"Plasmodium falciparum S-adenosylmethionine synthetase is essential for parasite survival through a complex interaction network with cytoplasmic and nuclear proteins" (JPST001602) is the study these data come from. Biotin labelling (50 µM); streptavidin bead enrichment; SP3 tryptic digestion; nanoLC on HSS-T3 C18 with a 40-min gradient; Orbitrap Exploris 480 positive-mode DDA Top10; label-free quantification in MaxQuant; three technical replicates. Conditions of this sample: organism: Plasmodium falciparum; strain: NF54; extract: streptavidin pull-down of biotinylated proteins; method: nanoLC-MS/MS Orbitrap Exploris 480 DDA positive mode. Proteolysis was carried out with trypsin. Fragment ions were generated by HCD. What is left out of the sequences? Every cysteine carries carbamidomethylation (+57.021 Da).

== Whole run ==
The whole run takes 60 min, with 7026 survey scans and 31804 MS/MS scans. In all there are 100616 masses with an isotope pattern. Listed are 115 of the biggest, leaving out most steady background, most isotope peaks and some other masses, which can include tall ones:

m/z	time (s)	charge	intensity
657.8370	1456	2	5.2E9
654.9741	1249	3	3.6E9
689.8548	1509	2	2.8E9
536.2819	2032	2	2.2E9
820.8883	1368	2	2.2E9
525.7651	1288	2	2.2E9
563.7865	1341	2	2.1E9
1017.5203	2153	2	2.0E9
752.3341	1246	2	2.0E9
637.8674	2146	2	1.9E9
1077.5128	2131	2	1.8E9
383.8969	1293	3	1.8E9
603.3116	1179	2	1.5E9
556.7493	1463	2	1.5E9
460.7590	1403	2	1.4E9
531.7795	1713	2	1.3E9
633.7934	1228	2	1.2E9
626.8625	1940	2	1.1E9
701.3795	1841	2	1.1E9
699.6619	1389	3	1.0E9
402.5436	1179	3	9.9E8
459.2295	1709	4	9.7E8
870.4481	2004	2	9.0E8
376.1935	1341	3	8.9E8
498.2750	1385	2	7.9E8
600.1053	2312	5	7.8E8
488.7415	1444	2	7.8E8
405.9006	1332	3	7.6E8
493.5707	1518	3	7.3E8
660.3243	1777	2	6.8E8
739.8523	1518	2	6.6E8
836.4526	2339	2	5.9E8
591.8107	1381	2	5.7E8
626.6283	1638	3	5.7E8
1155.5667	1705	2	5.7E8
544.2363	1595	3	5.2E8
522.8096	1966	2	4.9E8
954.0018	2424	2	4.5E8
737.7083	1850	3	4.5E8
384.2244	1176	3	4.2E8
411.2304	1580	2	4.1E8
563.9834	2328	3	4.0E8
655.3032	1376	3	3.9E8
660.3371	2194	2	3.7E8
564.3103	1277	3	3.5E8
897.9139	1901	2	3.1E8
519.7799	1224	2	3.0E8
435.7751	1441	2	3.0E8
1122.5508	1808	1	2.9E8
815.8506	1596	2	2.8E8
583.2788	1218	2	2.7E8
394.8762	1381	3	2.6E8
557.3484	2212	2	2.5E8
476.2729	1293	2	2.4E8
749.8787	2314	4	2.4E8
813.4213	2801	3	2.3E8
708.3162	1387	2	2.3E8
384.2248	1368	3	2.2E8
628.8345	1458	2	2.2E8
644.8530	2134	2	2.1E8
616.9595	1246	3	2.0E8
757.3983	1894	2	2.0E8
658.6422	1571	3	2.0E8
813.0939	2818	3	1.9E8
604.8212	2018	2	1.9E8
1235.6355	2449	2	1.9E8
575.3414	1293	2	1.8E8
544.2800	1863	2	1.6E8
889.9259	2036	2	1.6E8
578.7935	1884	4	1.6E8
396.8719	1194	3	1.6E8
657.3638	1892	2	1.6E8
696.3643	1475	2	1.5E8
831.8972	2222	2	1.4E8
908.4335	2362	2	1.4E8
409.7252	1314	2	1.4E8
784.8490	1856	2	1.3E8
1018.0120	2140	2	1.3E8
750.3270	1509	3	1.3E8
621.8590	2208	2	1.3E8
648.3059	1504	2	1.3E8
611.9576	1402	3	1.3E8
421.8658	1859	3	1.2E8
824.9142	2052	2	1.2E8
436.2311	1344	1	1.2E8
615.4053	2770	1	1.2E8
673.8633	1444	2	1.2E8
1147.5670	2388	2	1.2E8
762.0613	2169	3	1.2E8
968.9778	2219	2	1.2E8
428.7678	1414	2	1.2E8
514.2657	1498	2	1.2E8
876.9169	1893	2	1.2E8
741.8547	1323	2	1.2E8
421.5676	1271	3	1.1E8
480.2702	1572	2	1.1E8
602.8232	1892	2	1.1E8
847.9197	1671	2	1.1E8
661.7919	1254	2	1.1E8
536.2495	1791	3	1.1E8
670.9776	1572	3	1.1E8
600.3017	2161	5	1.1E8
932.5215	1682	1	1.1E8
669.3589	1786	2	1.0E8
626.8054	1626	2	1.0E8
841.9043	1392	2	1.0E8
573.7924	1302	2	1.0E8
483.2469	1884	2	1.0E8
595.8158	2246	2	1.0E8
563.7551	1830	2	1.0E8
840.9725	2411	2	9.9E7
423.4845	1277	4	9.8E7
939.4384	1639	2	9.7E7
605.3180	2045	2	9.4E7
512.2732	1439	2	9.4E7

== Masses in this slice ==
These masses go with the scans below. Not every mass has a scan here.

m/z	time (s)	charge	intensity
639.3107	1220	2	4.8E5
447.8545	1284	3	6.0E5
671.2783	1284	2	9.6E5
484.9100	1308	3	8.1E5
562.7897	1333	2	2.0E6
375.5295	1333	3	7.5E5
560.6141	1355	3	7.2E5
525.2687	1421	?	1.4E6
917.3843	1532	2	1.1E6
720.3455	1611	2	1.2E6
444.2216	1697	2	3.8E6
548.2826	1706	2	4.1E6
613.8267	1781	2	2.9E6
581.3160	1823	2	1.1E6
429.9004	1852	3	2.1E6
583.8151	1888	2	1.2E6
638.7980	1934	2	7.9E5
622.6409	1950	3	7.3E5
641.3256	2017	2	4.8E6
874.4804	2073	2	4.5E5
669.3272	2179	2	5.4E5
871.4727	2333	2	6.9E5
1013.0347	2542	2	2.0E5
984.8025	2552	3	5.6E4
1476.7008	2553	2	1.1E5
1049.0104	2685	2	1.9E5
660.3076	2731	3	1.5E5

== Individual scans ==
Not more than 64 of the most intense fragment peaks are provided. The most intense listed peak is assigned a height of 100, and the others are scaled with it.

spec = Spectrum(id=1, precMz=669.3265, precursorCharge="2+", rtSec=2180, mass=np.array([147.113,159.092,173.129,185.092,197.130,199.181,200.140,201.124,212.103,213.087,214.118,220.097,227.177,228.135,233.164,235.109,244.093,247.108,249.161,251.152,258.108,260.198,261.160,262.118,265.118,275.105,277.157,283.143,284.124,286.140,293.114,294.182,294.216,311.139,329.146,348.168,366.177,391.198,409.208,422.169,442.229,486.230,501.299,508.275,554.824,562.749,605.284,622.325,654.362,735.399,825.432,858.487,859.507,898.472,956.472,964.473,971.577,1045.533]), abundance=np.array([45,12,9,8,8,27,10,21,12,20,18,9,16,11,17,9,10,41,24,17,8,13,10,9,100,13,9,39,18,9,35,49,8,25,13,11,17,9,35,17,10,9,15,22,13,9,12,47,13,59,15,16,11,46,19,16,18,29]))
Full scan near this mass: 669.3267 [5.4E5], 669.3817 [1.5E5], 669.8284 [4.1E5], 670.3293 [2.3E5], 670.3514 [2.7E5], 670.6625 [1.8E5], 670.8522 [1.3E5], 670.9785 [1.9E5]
Best match: EYFYINVDFK, 99%
Marked peaks:
147.113,y1
294.182,y2
409.208,y3
508.275,y4
622.325,y5
735.399,y6
898.472,y7
1045.533,y8
293.114,b2
277.157,y2-NH3
391.198,y3-H2O
605.284,y5-NH3
275.105,b2-H2O
422.169,b3-H2O
265.118,a2
200.140,int IN-CO
214.118,int NV
228.135,int IN
283.143,int YF-CO
311.139,int YF
329.146,int NVD
442.229,int INVD

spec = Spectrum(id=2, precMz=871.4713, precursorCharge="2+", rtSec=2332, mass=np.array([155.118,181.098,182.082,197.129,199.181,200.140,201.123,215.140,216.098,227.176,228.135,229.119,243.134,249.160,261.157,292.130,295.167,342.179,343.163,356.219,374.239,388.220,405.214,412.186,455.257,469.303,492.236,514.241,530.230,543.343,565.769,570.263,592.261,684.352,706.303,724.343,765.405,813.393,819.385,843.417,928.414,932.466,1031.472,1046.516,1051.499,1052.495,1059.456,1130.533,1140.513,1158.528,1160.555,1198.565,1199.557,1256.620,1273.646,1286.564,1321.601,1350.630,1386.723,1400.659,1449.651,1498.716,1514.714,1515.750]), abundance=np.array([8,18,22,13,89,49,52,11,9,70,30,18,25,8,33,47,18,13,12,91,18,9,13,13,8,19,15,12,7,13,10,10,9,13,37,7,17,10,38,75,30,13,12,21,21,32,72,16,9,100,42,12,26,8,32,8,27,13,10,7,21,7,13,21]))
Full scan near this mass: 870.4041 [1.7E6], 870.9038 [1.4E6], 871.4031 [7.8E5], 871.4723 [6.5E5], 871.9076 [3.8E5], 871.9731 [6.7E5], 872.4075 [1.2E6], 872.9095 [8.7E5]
Best match: IIEILNNIINNSEDK, 99%
Marked peaks:
592.261,y5
706.303,y6
819.385,y7
932.466,y8
1046.516,y9
1160.555,y10
1273.646,y11
1386.723,y12
227.176,b2
356.219,b3
469.303,b4
1256.620,y11-NH3
199.181,a2
342.179,int LNN

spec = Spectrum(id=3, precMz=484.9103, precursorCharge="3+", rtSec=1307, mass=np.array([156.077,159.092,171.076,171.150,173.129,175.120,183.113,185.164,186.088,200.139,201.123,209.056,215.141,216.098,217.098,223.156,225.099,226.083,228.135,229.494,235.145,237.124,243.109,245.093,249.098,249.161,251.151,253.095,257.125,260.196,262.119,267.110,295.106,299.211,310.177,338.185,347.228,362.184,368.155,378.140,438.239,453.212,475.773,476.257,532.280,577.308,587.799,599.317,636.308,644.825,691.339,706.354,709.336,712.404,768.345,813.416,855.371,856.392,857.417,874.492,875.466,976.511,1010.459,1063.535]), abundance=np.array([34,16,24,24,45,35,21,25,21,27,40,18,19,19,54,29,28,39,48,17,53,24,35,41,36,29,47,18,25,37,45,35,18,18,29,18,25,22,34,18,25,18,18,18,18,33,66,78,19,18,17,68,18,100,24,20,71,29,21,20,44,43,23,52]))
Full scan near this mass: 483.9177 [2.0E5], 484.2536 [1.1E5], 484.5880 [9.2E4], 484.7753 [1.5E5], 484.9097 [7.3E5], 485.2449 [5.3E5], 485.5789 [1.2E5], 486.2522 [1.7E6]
Best match: FNQSTYIDHSLK, 99%
Marked peaks:
260.196,y2
347.228,y3
599.317,y5
712.404,y6
875.466,y7
438.239,y7++
976.511,y8
1063.535,y9
532.280,y9++
262.119,b2
587.799,y10-NH3++
245.093,b2-NH3
362.184,a3
338.185,int HSL
453.212,int IDHS

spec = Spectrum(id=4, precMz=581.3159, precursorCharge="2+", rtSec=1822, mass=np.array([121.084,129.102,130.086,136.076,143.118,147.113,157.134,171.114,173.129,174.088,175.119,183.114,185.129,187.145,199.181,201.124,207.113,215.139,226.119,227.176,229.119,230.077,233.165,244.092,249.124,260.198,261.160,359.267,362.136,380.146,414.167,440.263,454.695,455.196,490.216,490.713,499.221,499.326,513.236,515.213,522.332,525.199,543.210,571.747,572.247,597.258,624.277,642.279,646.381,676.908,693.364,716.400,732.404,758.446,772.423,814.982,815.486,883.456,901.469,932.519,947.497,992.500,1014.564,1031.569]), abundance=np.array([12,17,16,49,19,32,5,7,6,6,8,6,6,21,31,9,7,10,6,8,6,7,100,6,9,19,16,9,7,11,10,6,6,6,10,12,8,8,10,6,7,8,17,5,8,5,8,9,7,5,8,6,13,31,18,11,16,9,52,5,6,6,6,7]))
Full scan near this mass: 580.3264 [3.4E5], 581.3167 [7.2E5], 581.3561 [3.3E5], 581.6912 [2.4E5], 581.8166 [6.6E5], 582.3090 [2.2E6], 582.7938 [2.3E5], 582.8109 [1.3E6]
Best match: FIESYYVIK, 99%
Marked peaks:
147.113,y1
260.198,y2
359.267,y3
522.332,y4
772.423,y6
901.469,y7
261.160,b2
129.102,y1-H2O
130.086,y1-NH3
883.456,y7-H2O
233.165,a2
362.136,int ESY-H2O
380.146,int ESY
414.167,int SYY
513.236,int SYYV
543.210,int ESYY
136.076,imm(Y)

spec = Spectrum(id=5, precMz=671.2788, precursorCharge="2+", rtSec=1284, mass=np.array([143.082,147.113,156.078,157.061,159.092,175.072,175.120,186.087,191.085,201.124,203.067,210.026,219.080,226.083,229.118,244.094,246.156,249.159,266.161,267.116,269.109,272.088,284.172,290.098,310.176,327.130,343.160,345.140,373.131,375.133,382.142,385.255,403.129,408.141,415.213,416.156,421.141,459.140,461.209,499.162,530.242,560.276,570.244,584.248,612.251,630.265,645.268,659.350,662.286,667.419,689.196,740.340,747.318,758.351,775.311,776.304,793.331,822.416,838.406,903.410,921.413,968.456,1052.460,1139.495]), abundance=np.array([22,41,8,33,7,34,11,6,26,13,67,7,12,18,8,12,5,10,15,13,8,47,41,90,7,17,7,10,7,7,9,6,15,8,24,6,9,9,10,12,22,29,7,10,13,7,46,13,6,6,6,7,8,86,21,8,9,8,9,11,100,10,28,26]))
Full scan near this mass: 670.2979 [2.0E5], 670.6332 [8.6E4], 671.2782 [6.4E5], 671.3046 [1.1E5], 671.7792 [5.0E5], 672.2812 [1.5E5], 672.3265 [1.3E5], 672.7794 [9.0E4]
Best match: SDSMYLDDMHK, 99%
Marked peaks:
147.113,y1
284.172,y2
415.213,y3
530.242,y4
645.268,y5
758.351,y6
921.413,y7
461.209,y7++
1052.460,y8
1139.495,y9
570.244,y9++
203.067,b2
290.098,b3
421.141,b4
266.161,y2-H2O
740.340,y6-H2O
903.410,y7-H2O
272.088,b3-H2O
403.129,b4-H2O
175.072,a2
191.085,int SM-CO
201.124,int LD-CO
219.080,int SM
229.118,int LD
269.109,int MH
382.142,int SMY
499.162,int DDMH

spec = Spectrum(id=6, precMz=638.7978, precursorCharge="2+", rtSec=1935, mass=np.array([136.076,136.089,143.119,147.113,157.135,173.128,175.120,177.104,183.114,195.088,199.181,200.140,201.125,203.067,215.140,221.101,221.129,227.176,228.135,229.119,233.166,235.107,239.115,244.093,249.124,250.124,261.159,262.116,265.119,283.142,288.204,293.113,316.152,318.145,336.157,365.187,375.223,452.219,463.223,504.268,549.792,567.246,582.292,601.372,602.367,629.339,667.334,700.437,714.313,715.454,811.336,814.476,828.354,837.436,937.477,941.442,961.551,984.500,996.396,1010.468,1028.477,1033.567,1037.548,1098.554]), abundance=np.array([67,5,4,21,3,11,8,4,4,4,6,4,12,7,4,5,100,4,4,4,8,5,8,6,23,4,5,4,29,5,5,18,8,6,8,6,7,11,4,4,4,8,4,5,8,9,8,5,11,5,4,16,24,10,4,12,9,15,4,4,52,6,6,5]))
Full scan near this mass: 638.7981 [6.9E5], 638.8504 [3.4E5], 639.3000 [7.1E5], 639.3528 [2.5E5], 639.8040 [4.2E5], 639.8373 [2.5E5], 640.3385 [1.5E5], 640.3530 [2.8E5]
Best match: TFSLNFDSSMK, 99%
Marked peaks:
147.113,y1
365.187,y3
452.219,y4
567.246,y5
714.313,y6
828.354,y7
941.442,y8
1028.477,y9
249.124,b2
336.157,b3
811.336,y7-NH3
1010.468,y9-H2O
318.145,b3-H2O
221.129,a2
173.128,int SL-CO
183.114,int SL-H2O
200.140,int LN-CO
201.125,int SL
203.067,int DS
228.135,int LN
235.107,int FS

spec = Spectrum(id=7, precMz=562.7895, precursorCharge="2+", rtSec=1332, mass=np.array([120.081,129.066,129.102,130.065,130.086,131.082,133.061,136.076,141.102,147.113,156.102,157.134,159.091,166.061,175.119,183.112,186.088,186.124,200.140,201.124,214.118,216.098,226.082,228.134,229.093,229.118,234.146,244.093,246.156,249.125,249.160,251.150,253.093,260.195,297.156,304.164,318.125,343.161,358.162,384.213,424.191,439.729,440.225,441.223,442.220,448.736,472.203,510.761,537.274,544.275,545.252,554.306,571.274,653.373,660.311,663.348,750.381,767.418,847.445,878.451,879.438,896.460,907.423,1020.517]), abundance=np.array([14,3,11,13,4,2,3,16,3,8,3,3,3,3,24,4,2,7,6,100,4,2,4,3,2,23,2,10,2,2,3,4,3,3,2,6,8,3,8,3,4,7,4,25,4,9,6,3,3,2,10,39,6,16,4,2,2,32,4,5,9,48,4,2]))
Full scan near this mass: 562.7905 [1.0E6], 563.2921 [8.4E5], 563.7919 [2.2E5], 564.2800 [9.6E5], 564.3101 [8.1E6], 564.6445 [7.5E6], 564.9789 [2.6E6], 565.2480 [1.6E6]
Best match: DIENVIHER, 99%
Marked peaks:
175.119,y1
304.164,y2
441.223,y3
554.306,y4
653.373,y5
767.418,y6
384.213,y6++
896.460,y7
448.736,y7++
229.118,b2
358.162,b3
472.203,b4
571.274,b5
424.191,y3-NH3
537.274,y4-NH3
750.381,y6-NH3
878.451,y7-H2O
879.438,y7-NH3
439.729,y7-H2O++
440.225,y7-NH3++
201.124,a2
186.124,int NV-CO
214.118,int NV
216.098,int EN-CO
226.082,int EN-H2O
244.093,int EN
251.150,int IH
343.161,int ENV

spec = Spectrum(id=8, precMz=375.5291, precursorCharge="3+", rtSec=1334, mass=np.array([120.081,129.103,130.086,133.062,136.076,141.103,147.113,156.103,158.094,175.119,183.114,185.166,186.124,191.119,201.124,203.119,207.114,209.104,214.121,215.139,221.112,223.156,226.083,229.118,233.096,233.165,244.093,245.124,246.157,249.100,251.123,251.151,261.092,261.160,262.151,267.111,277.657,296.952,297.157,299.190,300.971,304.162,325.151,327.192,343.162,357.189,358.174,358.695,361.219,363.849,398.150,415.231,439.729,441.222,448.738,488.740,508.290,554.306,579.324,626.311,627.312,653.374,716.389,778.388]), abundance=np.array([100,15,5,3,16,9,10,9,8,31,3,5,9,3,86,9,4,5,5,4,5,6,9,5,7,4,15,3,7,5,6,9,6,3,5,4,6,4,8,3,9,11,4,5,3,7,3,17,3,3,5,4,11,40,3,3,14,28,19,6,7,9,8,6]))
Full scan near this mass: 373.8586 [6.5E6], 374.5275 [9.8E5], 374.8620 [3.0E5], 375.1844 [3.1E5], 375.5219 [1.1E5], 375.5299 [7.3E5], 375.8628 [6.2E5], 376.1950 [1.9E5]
The same neutral mass as scan 7, in a different charge state and at about the same time. Shared peaks include scan 7's b2, y1, y2, y3, y4, y5 and y7++.
Best match: DIENVIHER, 98%
Marked peaks:
175.119,y1
304.162,y2
441.222,y3
221.112,y3++
554.306,y4
277.657,y4++
653.374,y5
327.192,y5++
448.738,y7++
229.118,b2
158.094,y1-NH3
439.729,y7-H2O++
201.124,a2
325.151,int ENV-H2O
343.162,int ENV

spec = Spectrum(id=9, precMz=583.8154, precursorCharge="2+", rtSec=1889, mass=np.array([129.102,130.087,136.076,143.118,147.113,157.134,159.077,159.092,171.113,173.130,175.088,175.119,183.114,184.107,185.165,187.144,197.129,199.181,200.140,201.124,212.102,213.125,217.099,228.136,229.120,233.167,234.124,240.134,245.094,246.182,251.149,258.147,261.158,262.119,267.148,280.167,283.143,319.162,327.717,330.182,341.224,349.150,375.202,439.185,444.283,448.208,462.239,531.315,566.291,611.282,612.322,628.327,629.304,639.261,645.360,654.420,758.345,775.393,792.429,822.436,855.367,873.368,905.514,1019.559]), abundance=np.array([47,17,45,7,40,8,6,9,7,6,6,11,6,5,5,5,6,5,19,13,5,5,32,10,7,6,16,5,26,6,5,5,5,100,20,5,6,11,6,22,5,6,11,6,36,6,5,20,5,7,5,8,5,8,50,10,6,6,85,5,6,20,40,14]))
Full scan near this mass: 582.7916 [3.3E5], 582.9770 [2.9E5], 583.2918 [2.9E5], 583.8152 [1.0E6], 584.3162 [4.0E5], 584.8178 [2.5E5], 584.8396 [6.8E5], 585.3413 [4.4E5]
Best match: FNIFNSPTVK, 99%
Marked peaks:
147.113,y1
246.182,y2
444.283,y4
531.315,y5
645.360,y6
792.429,y7
905.514,y8
1019.559,y9
262.119,b2
375.202,b3
129.102,y1-H2O
130.087,y1-NH3
628.327,y6-NH3
245.094,b2-NH3
234.124,a2
173.130,int TV-CO
183.114,int TV-H2O
200.140,int NI-CO
201.124,int TV
228.136,int NI
349.150,int FNS
462.239,int IFNS

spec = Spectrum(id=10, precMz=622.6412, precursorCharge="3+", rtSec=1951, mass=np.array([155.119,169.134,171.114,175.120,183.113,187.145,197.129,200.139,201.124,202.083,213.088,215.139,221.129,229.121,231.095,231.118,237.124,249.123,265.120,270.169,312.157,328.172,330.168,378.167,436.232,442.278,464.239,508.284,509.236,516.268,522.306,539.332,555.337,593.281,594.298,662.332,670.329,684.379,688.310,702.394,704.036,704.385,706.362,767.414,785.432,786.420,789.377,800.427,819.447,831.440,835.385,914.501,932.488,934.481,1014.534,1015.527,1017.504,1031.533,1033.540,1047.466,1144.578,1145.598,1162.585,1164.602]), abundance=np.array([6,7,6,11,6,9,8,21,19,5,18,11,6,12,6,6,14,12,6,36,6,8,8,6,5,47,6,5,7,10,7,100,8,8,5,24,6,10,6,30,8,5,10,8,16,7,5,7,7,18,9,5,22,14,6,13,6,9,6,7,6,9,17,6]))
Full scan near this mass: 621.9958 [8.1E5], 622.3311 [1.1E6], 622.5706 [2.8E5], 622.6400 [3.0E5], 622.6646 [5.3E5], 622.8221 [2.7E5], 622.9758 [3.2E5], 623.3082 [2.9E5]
Best match: KIDDESFPDLLESTEK, 90%
Marked peaks:
464.239,y4
593.281,y5
706.362,y6
819.447,y7
934.481,y8
1031.533,y9
516.268,y9++
688.310,b6
835.385,b7
1047.466,b9
Apparently also in the isolation window: KPMVVETFTEYPPLGR, 3+, precursor 622.00. Ions: y1 175.120, y4 442.278, y5 539.332, b5 555.337, b6 684.379, y6 702.394, y7 831.440, b8 932.488, b9 1033.540, b10 1162.585

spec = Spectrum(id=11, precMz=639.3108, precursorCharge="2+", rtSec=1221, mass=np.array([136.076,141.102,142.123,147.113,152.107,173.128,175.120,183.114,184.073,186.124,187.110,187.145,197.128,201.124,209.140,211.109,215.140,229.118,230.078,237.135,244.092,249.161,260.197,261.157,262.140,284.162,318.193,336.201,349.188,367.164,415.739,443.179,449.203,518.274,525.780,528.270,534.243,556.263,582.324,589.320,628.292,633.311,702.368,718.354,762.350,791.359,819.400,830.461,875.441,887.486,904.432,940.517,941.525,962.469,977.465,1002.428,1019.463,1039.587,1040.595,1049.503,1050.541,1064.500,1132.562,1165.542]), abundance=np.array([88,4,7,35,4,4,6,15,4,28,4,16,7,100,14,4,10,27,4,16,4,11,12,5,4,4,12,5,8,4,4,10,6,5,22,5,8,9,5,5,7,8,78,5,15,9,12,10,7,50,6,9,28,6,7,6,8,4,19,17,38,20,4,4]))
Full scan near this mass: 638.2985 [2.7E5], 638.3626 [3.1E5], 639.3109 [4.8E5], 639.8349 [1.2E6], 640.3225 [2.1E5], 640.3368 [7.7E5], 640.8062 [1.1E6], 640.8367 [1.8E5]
Best match: EVSSLEVEEEK, 99%
Marked peaks:
147.113,y1
534.243,y4
633.311,y5
762.350,y6
875.441,y7
962.469,y8
1049.503,y9
229.118,b2
211.109,b2-H2O
201.124,a2
Apparently also in the isolation window: DLYGKPSEELK, 2+, precursor 639.83. Ions: y2 260.197, b4 449.203, y6 702.368, y7 830.461, y8 887.486, b10 1132.562

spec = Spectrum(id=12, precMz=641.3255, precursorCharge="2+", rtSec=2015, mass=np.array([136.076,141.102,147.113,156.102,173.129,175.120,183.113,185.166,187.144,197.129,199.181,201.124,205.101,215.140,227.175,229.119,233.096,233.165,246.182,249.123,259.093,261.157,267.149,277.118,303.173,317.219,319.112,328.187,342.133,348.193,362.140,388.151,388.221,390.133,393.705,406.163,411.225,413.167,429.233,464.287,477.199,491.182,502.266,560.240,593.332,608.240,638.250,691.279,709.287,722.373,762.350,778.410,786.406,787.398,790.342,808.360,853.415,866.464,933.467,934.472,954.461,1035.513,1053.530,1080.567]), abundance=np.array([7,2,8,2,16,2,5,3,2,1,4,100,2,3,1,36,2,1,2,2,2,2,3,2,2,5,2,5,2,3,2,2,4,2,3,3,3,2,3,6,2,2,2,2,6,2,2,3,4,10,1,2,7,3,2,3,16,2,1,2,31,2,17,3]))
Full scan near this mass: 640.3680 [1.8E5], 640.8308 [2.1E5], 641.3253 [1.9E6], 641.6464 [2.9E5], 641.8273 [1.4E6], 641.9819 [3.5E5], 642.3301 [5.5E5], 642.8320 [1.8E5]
Best match: DIVTMEEFAVK, 99%
Marked peaks:
147.113,y1
246.182,y2
317.219,y3
464.287,y4
593.332,y5
722.373,y6
853.415,y7
954.461,y8
1053.530,y9
229.119,b2
328.187,b3
429.233,b4
1035.513,y9-H2O
411.225,b4-H2O
201.124,a2
205.101,int TM-CO
233.096,int TM
249.123,int EF-CO
259.093,int EE
277.118,int EF
362.140,int TME
388.151,int EEF-H2O
390.133,int MEE
406.163,int EEF
477.199,int EEFA
491.182,int TMEE

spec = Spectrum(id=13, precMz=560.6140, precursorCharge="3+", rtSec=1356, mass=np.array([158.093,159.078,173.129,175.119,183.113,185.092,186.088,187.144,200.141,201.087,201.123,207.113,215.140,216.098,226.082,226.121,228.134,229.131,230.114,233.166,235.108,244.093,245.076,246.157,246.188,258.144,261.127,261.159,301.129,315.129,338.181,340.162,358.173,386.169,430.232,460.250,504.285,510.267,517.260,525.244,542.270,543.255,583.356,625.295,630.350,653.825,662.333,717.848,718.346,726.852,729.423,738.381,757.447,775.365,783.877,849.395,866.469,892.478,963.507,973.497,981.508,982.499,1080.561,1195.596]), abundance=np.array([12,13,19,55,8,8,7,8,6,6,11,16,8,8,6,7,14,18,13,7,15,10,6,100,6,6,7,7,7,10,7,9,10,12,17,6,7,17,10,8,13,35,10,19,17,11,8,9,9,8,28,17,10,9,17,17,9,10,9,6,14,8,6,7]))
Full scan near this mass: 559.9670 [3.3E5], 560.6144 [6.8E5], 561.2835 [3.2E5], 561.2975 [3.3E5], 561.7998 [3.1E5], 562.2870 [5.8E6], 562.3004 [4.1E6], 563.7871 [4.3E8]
Best match: INEQDVDKIDTAYR, 99%
Marked peaks:
175.119,y1
338.181,y2
510.267,y4
625.295,y5
738.381,y6
866.469,y7
981.508,y8
1080.561,y9
1195.596,y10
662.333,y11++
726.852,y12++
783.877,y13++
228.134,b2
158.093,y1-NH3
963.507,y8-H2O
653.825,y11-NH3++
717.848,y12-H2O++
718.346,y12-NH3++
775.365,y13-NH3++
200.141,a2

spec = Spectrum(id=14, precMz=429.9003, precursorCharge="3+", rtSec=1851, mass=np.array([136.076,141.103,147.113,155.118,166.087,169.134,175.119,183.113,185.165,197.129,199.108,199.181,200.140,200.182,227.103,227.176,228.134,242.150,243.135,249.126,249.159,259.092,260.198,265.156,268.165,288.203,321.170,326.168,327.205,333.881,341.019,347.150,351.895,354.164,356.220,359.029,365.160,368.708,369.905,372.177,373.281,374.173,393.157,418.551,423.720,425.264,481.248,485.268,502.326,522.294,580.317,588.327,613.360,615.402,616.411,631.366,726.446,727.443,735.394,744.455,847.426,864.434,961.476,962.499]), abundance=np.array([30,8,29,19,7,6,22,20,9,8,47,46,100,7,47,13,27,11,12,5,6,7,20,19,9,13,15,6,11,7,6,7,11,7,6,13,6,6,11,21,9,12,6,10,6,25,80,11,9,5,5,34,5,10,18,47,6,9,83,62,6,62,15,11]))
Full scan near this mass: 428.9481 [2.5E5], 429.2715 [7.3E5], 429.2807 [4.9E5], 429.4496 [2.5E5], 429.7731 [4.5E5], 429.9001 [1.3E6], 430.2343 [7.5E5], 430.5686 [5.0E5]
Best match: NLVPEFYHLR, 99%
Marked peaks:
175.119,y1
288.203,y2
425.264,y3
588.327,y4
735.394,y5
864.434,y6
481.248,y7++
321.170,y7+++
228.134,b2
327.205,b3
423.720,y6-H2O++
200.140,a2
169.134,int VP-CO
197.129,int VP
199.108,int PE-CO
227.103,int PE
374.173,int PEF
136.076,imm(Y)

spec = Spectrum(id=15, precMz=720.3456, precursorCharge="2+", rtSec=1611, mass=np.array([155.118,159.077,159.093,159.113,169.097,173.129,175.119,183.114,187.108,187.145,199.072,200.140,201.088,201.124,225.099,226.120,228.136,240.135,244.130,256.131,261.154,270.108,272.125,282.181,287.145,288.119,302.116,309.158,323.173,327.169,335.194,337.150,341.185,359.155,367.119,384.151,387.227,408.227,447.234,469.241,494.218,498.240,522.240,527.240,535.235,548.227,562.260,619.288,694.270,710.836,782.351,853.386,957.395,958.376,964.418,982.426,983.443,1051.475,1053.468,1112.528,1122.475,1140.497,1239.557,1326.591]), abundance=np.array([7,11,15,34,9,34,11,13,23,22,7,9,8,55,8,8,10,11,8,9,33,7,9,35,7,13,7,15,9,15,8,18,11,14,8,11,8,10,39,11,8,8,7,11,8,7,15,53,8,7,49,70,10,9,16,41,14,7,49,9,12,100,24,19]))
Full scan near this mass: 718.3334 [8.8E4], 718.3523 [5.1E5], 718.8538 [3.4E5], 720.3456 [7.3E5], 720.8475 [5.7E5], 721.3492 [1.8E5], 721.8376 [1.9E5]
Best match: LSVSAEAYGDWNK, 99%
Marked peaks:
261.154,y2
447.234,y3
562.260,y4
619.288,y5
782.351,y6
853.386,y7
982.426,y8
1053.468,y9
527.240,y9++
1140.497,y10
1239.557,y11
1326.591,y12
201.124,b2
387.227,b4
244.130,y2-NH3
964.418,y8-H2O
1122.475,y10-H2O
183.114,b2-H2O
282.181,b3-H2O
173.129,a2
159.077,int SA
159.113,int SV-CO
169.097,int SV-H2O
187.108,int SV
201.088,int AE
270.108,int SAE-H2O
272.125,int AEA
288.119,int SAE
302.116,int DW
359.155,int SAEA
159.093,imm(W)

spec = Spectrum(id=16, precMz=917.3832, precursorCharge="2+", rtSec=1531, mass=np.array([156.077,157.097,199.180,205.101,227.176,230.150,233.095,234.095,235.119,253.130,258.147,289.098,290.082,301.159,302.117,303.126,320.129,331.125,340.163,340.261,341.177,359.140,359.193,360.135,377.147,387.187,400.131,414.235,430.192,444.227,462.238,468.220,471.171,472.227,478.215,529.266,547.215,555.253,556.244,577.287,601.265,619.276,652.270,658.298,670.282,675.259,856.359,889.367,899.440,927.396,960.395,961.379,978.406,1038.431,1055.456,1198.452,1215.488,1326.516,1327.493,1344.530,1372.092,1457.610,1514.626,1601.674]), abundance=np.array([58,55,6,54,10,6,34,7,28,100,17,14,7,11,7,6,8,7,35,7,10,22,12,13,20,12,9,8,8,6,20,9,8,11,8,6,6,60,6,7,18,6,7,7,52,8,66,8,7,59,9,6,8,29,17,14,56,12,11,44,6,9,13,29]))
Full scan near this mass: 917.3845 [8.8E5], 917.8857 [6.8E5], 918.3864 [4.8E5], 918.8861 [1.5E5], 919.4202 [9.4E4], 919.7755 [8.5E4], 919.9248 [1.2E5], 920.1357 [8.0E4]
Best match: TMSGLECQAWDSQSPH, 99%
Marked peaks:
156.077,y1
253.130,y2
340.163,y3
468.220,y4
555.253,y5
670.282,y6
856.359,y7
927.396,y8
1055.456,y9
1215.488,y10
1344.530,y11
1457.610,y12
1514.626,y13
1601.674,y14
233.095,b2
320.129,b3
377.147,b4
619.276,b6
978.406,b9
235.119,y2-H2O
652.270,y6-H2O
1038.431,y9-NH3
1198.452,y10-NH3
1326.516,y11-H2O
1327.493,y11-NH3
302.117,b3-H2O
359.140,b4-H2O
472.227,b5-H2O
601.265,b6-H2O
960.395,b9-H2O
961.379,b9-NH3
205.101,a2
258.147,int SGL
289.098,int CQ
290.082,int EC
331.125,int DSQ
360.135,int CQA
387.187,int SGLE

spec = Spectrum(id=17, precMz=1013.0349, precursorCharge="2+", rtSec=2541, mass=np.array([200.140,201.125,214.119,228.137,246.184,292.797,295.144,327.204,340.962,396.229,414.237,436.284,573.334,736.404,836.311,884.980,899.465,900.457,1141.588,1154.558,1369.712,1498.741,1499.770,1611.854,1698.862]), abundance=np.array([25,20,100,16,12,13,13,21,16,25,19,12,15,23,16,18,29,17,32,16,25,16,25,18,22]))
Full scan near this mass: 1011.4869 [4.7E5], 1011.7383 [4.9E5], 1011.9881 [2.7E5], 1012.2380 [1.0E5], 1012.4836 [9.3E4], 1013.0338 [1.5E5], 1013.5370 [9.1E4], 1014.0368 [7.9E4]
Best match: VNISLEDLELYYNNVVK, 99%
Marked peaks:
246.184,y2
573.334,y5
736.404,y6
899.465,y7
1141.588,y9
1369.712,y11
1498.741,y12
1611.854,y13
1698.862,y14
214.119,b2
327.204,b3
414.237,b4
396.229,b4-H2O
200.140,int NI-CO
201.125,int IS
228.137,int NI

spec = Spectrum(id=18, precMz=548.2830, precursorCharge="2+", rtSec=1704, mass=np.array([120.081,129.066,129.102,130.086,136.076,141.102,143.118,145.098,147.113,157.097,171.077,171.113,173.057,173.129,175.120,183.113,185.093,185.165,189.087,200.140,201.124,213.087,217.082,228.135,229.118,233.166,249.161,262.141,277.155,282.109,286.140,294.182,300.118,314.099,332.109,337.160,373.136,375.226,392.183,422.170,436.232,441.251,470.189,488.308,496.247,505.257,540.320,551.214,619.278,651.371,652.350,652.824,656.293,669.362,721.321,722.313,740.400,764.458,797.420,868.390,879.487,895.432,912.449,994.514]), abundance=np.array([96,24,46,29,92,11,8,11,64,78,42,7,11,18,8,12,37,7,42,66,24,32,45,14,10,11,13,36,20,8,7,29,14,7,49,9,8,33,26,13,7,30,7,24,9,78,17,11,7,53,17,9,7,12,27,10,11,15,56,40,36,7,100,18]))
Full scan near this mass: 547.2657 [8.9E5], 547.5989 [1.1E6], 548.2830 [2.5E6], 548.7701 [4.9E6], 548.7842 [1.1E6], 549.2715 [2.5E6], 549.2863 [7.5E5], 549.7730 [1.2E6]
Best match: TDDIYLLDK, 99%
Marked peaks:
147.113,y1
262.141,y2
375.226,y3
488.308,y4
651.371,y5
764.458,y6
879.487,y7
994.514,y8
217.082,b2
332.109,b3
129.102,y1-H2O
130.086,y1-NH3
314.099,b3-H2O
189.087,a2
392.183,int DIY
136.076,imm(Y)
Apparently also in the isolation window: NLFGIECDK, 2+, precursor 548.26. Ions: b2 228.135, y3 422.170, y4 551.214, y6 721.321, y7 868.390

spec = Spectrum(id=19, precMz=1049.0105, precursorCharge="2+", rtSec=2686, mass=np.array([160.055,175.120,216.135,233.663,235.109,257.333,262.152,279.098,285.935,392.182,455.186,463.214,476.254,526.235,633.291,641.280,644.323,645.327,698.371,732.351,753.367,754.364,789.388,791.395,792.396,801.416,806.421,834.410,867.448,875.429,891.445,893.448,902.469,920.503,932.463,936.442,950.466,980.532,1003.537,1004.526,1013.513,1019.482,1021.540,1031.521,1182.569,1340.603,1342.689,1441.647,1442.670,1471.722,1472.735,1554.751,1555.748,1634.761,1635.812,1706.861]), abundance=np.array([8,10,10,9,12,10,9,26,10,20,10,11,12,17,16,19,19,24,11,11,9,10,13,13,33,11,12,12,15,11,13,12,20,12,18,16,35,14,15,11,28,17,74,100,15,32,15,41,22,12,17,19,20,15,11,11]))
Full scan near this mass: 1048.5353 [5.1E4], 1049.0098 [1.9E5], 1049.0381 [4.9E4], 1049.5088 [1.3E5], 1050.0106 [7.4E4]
Best match: YDIAYESFQIIIDSYEK, 99%
Marked peaks:
641.280,y5
754.364,y6
867.448,y7
980.532,y8
1342.689,y11
1471.722,y12
279.098,b2
392.182,b3
463.214,b4
1554.751,b13-NH3
1472.735,y12 iso1
1555.748,b13-NH3 iso1

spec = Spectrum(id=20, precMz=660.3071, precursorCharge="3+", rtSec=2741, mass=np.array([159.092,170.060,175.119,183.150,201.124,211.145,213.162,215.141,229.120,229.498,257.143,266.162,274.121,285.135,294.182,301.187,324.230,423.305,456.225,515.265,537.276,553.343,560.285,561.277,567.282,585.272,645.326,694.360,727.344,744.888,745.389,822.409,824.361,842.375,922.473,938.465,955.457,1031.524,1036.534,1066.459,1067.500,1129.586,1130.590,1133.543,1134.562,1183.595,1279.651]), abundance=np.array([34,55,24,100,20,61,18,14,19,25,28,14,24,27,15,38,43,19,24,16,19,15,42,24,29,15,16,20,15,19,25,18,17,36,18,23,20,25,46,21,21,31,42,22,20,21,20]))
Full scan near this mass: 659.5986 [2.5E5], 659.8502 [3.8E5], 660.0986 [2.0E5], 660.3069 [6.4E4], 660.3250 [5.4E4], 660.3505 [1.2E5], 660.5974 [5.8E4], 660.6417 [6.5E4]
Best match: unassigned

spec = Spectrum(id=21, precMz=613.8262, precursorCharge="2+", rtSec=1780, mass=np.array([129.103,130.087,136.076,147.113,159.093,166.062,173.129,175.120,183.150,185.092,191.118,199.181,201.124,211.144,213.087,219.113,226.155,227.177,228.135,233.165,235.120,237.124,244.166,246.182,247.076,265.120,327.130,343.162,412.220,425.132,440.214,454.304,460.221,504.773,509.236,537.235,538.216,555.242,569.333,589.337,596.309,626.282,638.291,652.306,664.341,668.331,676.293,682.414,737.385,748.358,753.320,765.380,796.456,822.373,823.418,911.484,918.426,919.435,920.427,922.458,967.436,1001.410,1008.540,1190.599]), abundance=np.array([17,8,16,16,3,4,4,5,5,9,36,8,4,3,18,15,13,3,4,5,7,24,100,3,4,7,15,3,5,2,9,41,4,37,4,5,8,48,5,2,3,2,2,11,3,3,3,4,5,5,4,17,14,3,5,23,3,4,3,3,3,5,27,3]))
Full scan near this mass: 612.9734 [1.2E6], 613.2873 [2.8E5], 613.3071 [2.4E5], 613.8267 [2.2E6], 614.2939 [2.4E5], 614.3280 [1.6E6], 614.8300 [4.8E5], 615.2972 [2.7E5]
Best match: FAPDNLDPIPK, 99%
Marked peaks:
147.113,y1
244.166,y2
454.304,y4
569.333,y5
682.414,y6
796.456,y7
911.484,y8
1008.540,y9
504.773,y9++
219.113,b2
129.103,y1-H2O
130.087,y1-NH3
226.155,y2-H2O
191.118,a2
183.150,int PI-CO
185.092,int PD-CO
211.144,int PI
213.087,int PD
228.135,int NL
327.130,int PDN
343.162,int DNL
440.214,int PDNL
555.242,int PDNLD

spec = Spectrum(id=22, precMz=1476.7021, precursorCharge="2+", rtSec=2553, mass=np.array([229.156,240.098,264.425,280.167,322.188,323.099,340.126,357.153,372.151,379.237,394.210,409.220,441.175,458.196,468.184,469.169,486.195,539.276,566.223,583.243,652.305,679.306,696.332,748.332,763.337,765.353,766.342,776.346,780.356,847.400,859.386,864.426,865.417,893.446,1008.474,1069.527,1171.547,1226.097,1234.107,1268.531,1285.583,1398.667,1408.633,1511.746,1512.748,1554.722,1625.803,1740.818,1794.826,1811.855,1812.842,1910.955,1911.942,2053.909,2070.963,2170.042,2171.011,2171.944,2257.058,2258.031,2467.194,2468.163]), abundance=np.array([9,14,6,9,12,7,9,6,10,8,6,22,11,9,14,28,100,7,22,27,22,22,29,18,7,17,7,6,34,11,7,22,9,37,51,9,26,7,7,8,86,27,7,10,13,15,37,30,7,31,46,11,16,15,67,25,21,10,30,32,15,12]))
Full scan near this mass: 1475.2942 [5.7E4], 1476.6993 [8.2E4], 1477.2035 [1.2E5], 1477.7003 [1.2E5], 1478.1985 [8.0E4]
Best match: [Acetyl]-SQNNPLSVCVADNLINYDIQNESFR, 99%
Marked peaks:
322.188,y2
409.220,y3
652.305,y5
780.356,y6
893.446,y7
1008.474,y8
1171.547,y9
1285.583,y10
1398.667,y11
1511.746,y12
1625.803,y13
1740.818,y14
1811.855,y15
2070.963,y17
2170.042,y18
2257.058,y19
2467.194,y21
1234.107,y21++
372.151,b3
486.195,b4
583.243,b5
696.332,b6
1554.722,b14
763.337,y6-NH3
1794.826,y15-NH3
2053.909,y17-NH3
240.098,b2-H2O
468.184,b4-H2O
469.169,b4-NH3
566.223,b5-NH3
679.306,b6-NH3
765.353,b7-H2O
766.342,b7-NH3
864.426,b8-H2O
865.417,b8-NH3
458.196,a4
357.153,int QNN
1512.748,y12 iso1

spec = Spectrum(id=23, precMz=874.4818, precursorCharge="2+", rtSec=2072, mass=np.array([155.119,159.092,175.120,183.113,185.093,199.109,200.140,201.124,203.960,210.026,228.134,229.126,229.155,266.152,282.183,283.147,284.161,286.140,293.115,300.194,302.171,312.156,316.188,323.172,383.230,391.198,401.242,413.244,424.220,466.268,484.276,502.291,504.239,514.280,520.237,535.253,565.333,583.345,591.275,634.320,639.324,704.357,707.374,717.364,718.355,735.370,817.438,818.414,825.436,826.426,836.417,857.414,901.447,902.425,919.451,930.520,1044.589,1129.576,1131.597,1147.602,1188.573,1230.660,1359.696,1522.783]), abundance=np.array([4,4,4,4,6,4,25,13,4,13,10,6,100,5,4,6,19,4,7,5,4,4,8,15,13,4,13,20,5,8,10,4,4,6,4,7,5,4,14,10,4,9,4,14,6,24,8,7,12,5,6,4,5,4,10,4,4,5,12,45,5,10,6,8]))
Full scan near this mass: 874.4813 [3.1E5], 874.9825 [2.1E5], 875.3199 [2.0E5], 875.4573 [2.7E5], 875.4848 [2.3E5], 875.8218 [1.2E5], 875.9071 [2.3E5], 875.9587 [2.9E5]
Best match: VTTVVTPPQPDVTPSPL, 95%
Marked peaks:
229.155,y2
316.188,y3
413.244,y4
825.436,y8
1147.602,y11
201.124,b2
302.171,b3
401.242,b4
1129.576,y11-H2O
183.113,b2-H2O
284.161,b3-H2O
383.230,b4-H2O
583.345,b6-H2O
185.093,int PS
199.109,int TP
282.183,int TVV-H2O
286.140,int TPS
300.194,int TVV
312.156,int PDV
323.172,int PPQ
424.220,int TPPQ
535.253,int PPQPD
634.320,int PPQPDV

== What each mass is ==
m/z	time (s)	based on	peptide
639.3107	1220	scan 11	EVSSLEVEEEK
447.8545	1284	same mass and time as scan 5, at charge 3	SDSMYLDDMHK
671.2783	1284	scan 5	SDSMYLDDMHK
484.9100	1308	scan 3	FNQSTYIDHSLK
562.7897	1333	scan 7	DIENVIHER
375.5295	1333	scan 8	DIENVIHER
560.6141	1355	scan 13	INEQDVDKIDTAYR
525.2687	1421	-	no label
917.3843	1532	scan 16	TMSGLECQAWDSQSPH
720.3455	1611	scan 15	LSVSAEAYGDWNK
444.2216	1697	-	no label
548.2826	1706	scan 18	TDDIYLLDK
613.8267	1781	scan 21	FAPDNLDPIPK
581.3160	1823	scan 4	FIESYYVIK
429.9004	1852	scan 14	NLVPEFYHLR
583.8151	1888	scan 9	FNIFNSPTVK
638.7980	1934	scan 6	TFSLNFDSSMK
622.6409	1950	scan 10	KIDDESFPDLLESTEK
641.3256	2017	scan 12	DIVTMEEFAVK
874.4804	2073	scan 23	VTTVVTPPQPDVTPSPL
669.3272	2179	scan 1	EYFYINVDFK
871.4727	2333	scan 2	IIEILNNIINNSEDK
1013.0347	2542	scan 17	VNISLEDLELYYNNVVK
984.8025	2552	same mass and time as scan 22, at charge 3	[Acetyl]-SQNNPLSVCVADNLINYDIQNESFR
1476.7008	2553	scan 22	[Acetyl]-SQNNPLSVCVADNLINYDIQNESFR
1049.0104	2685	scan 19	YDIAYESFQIIIDSYEK
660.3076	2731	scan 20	no label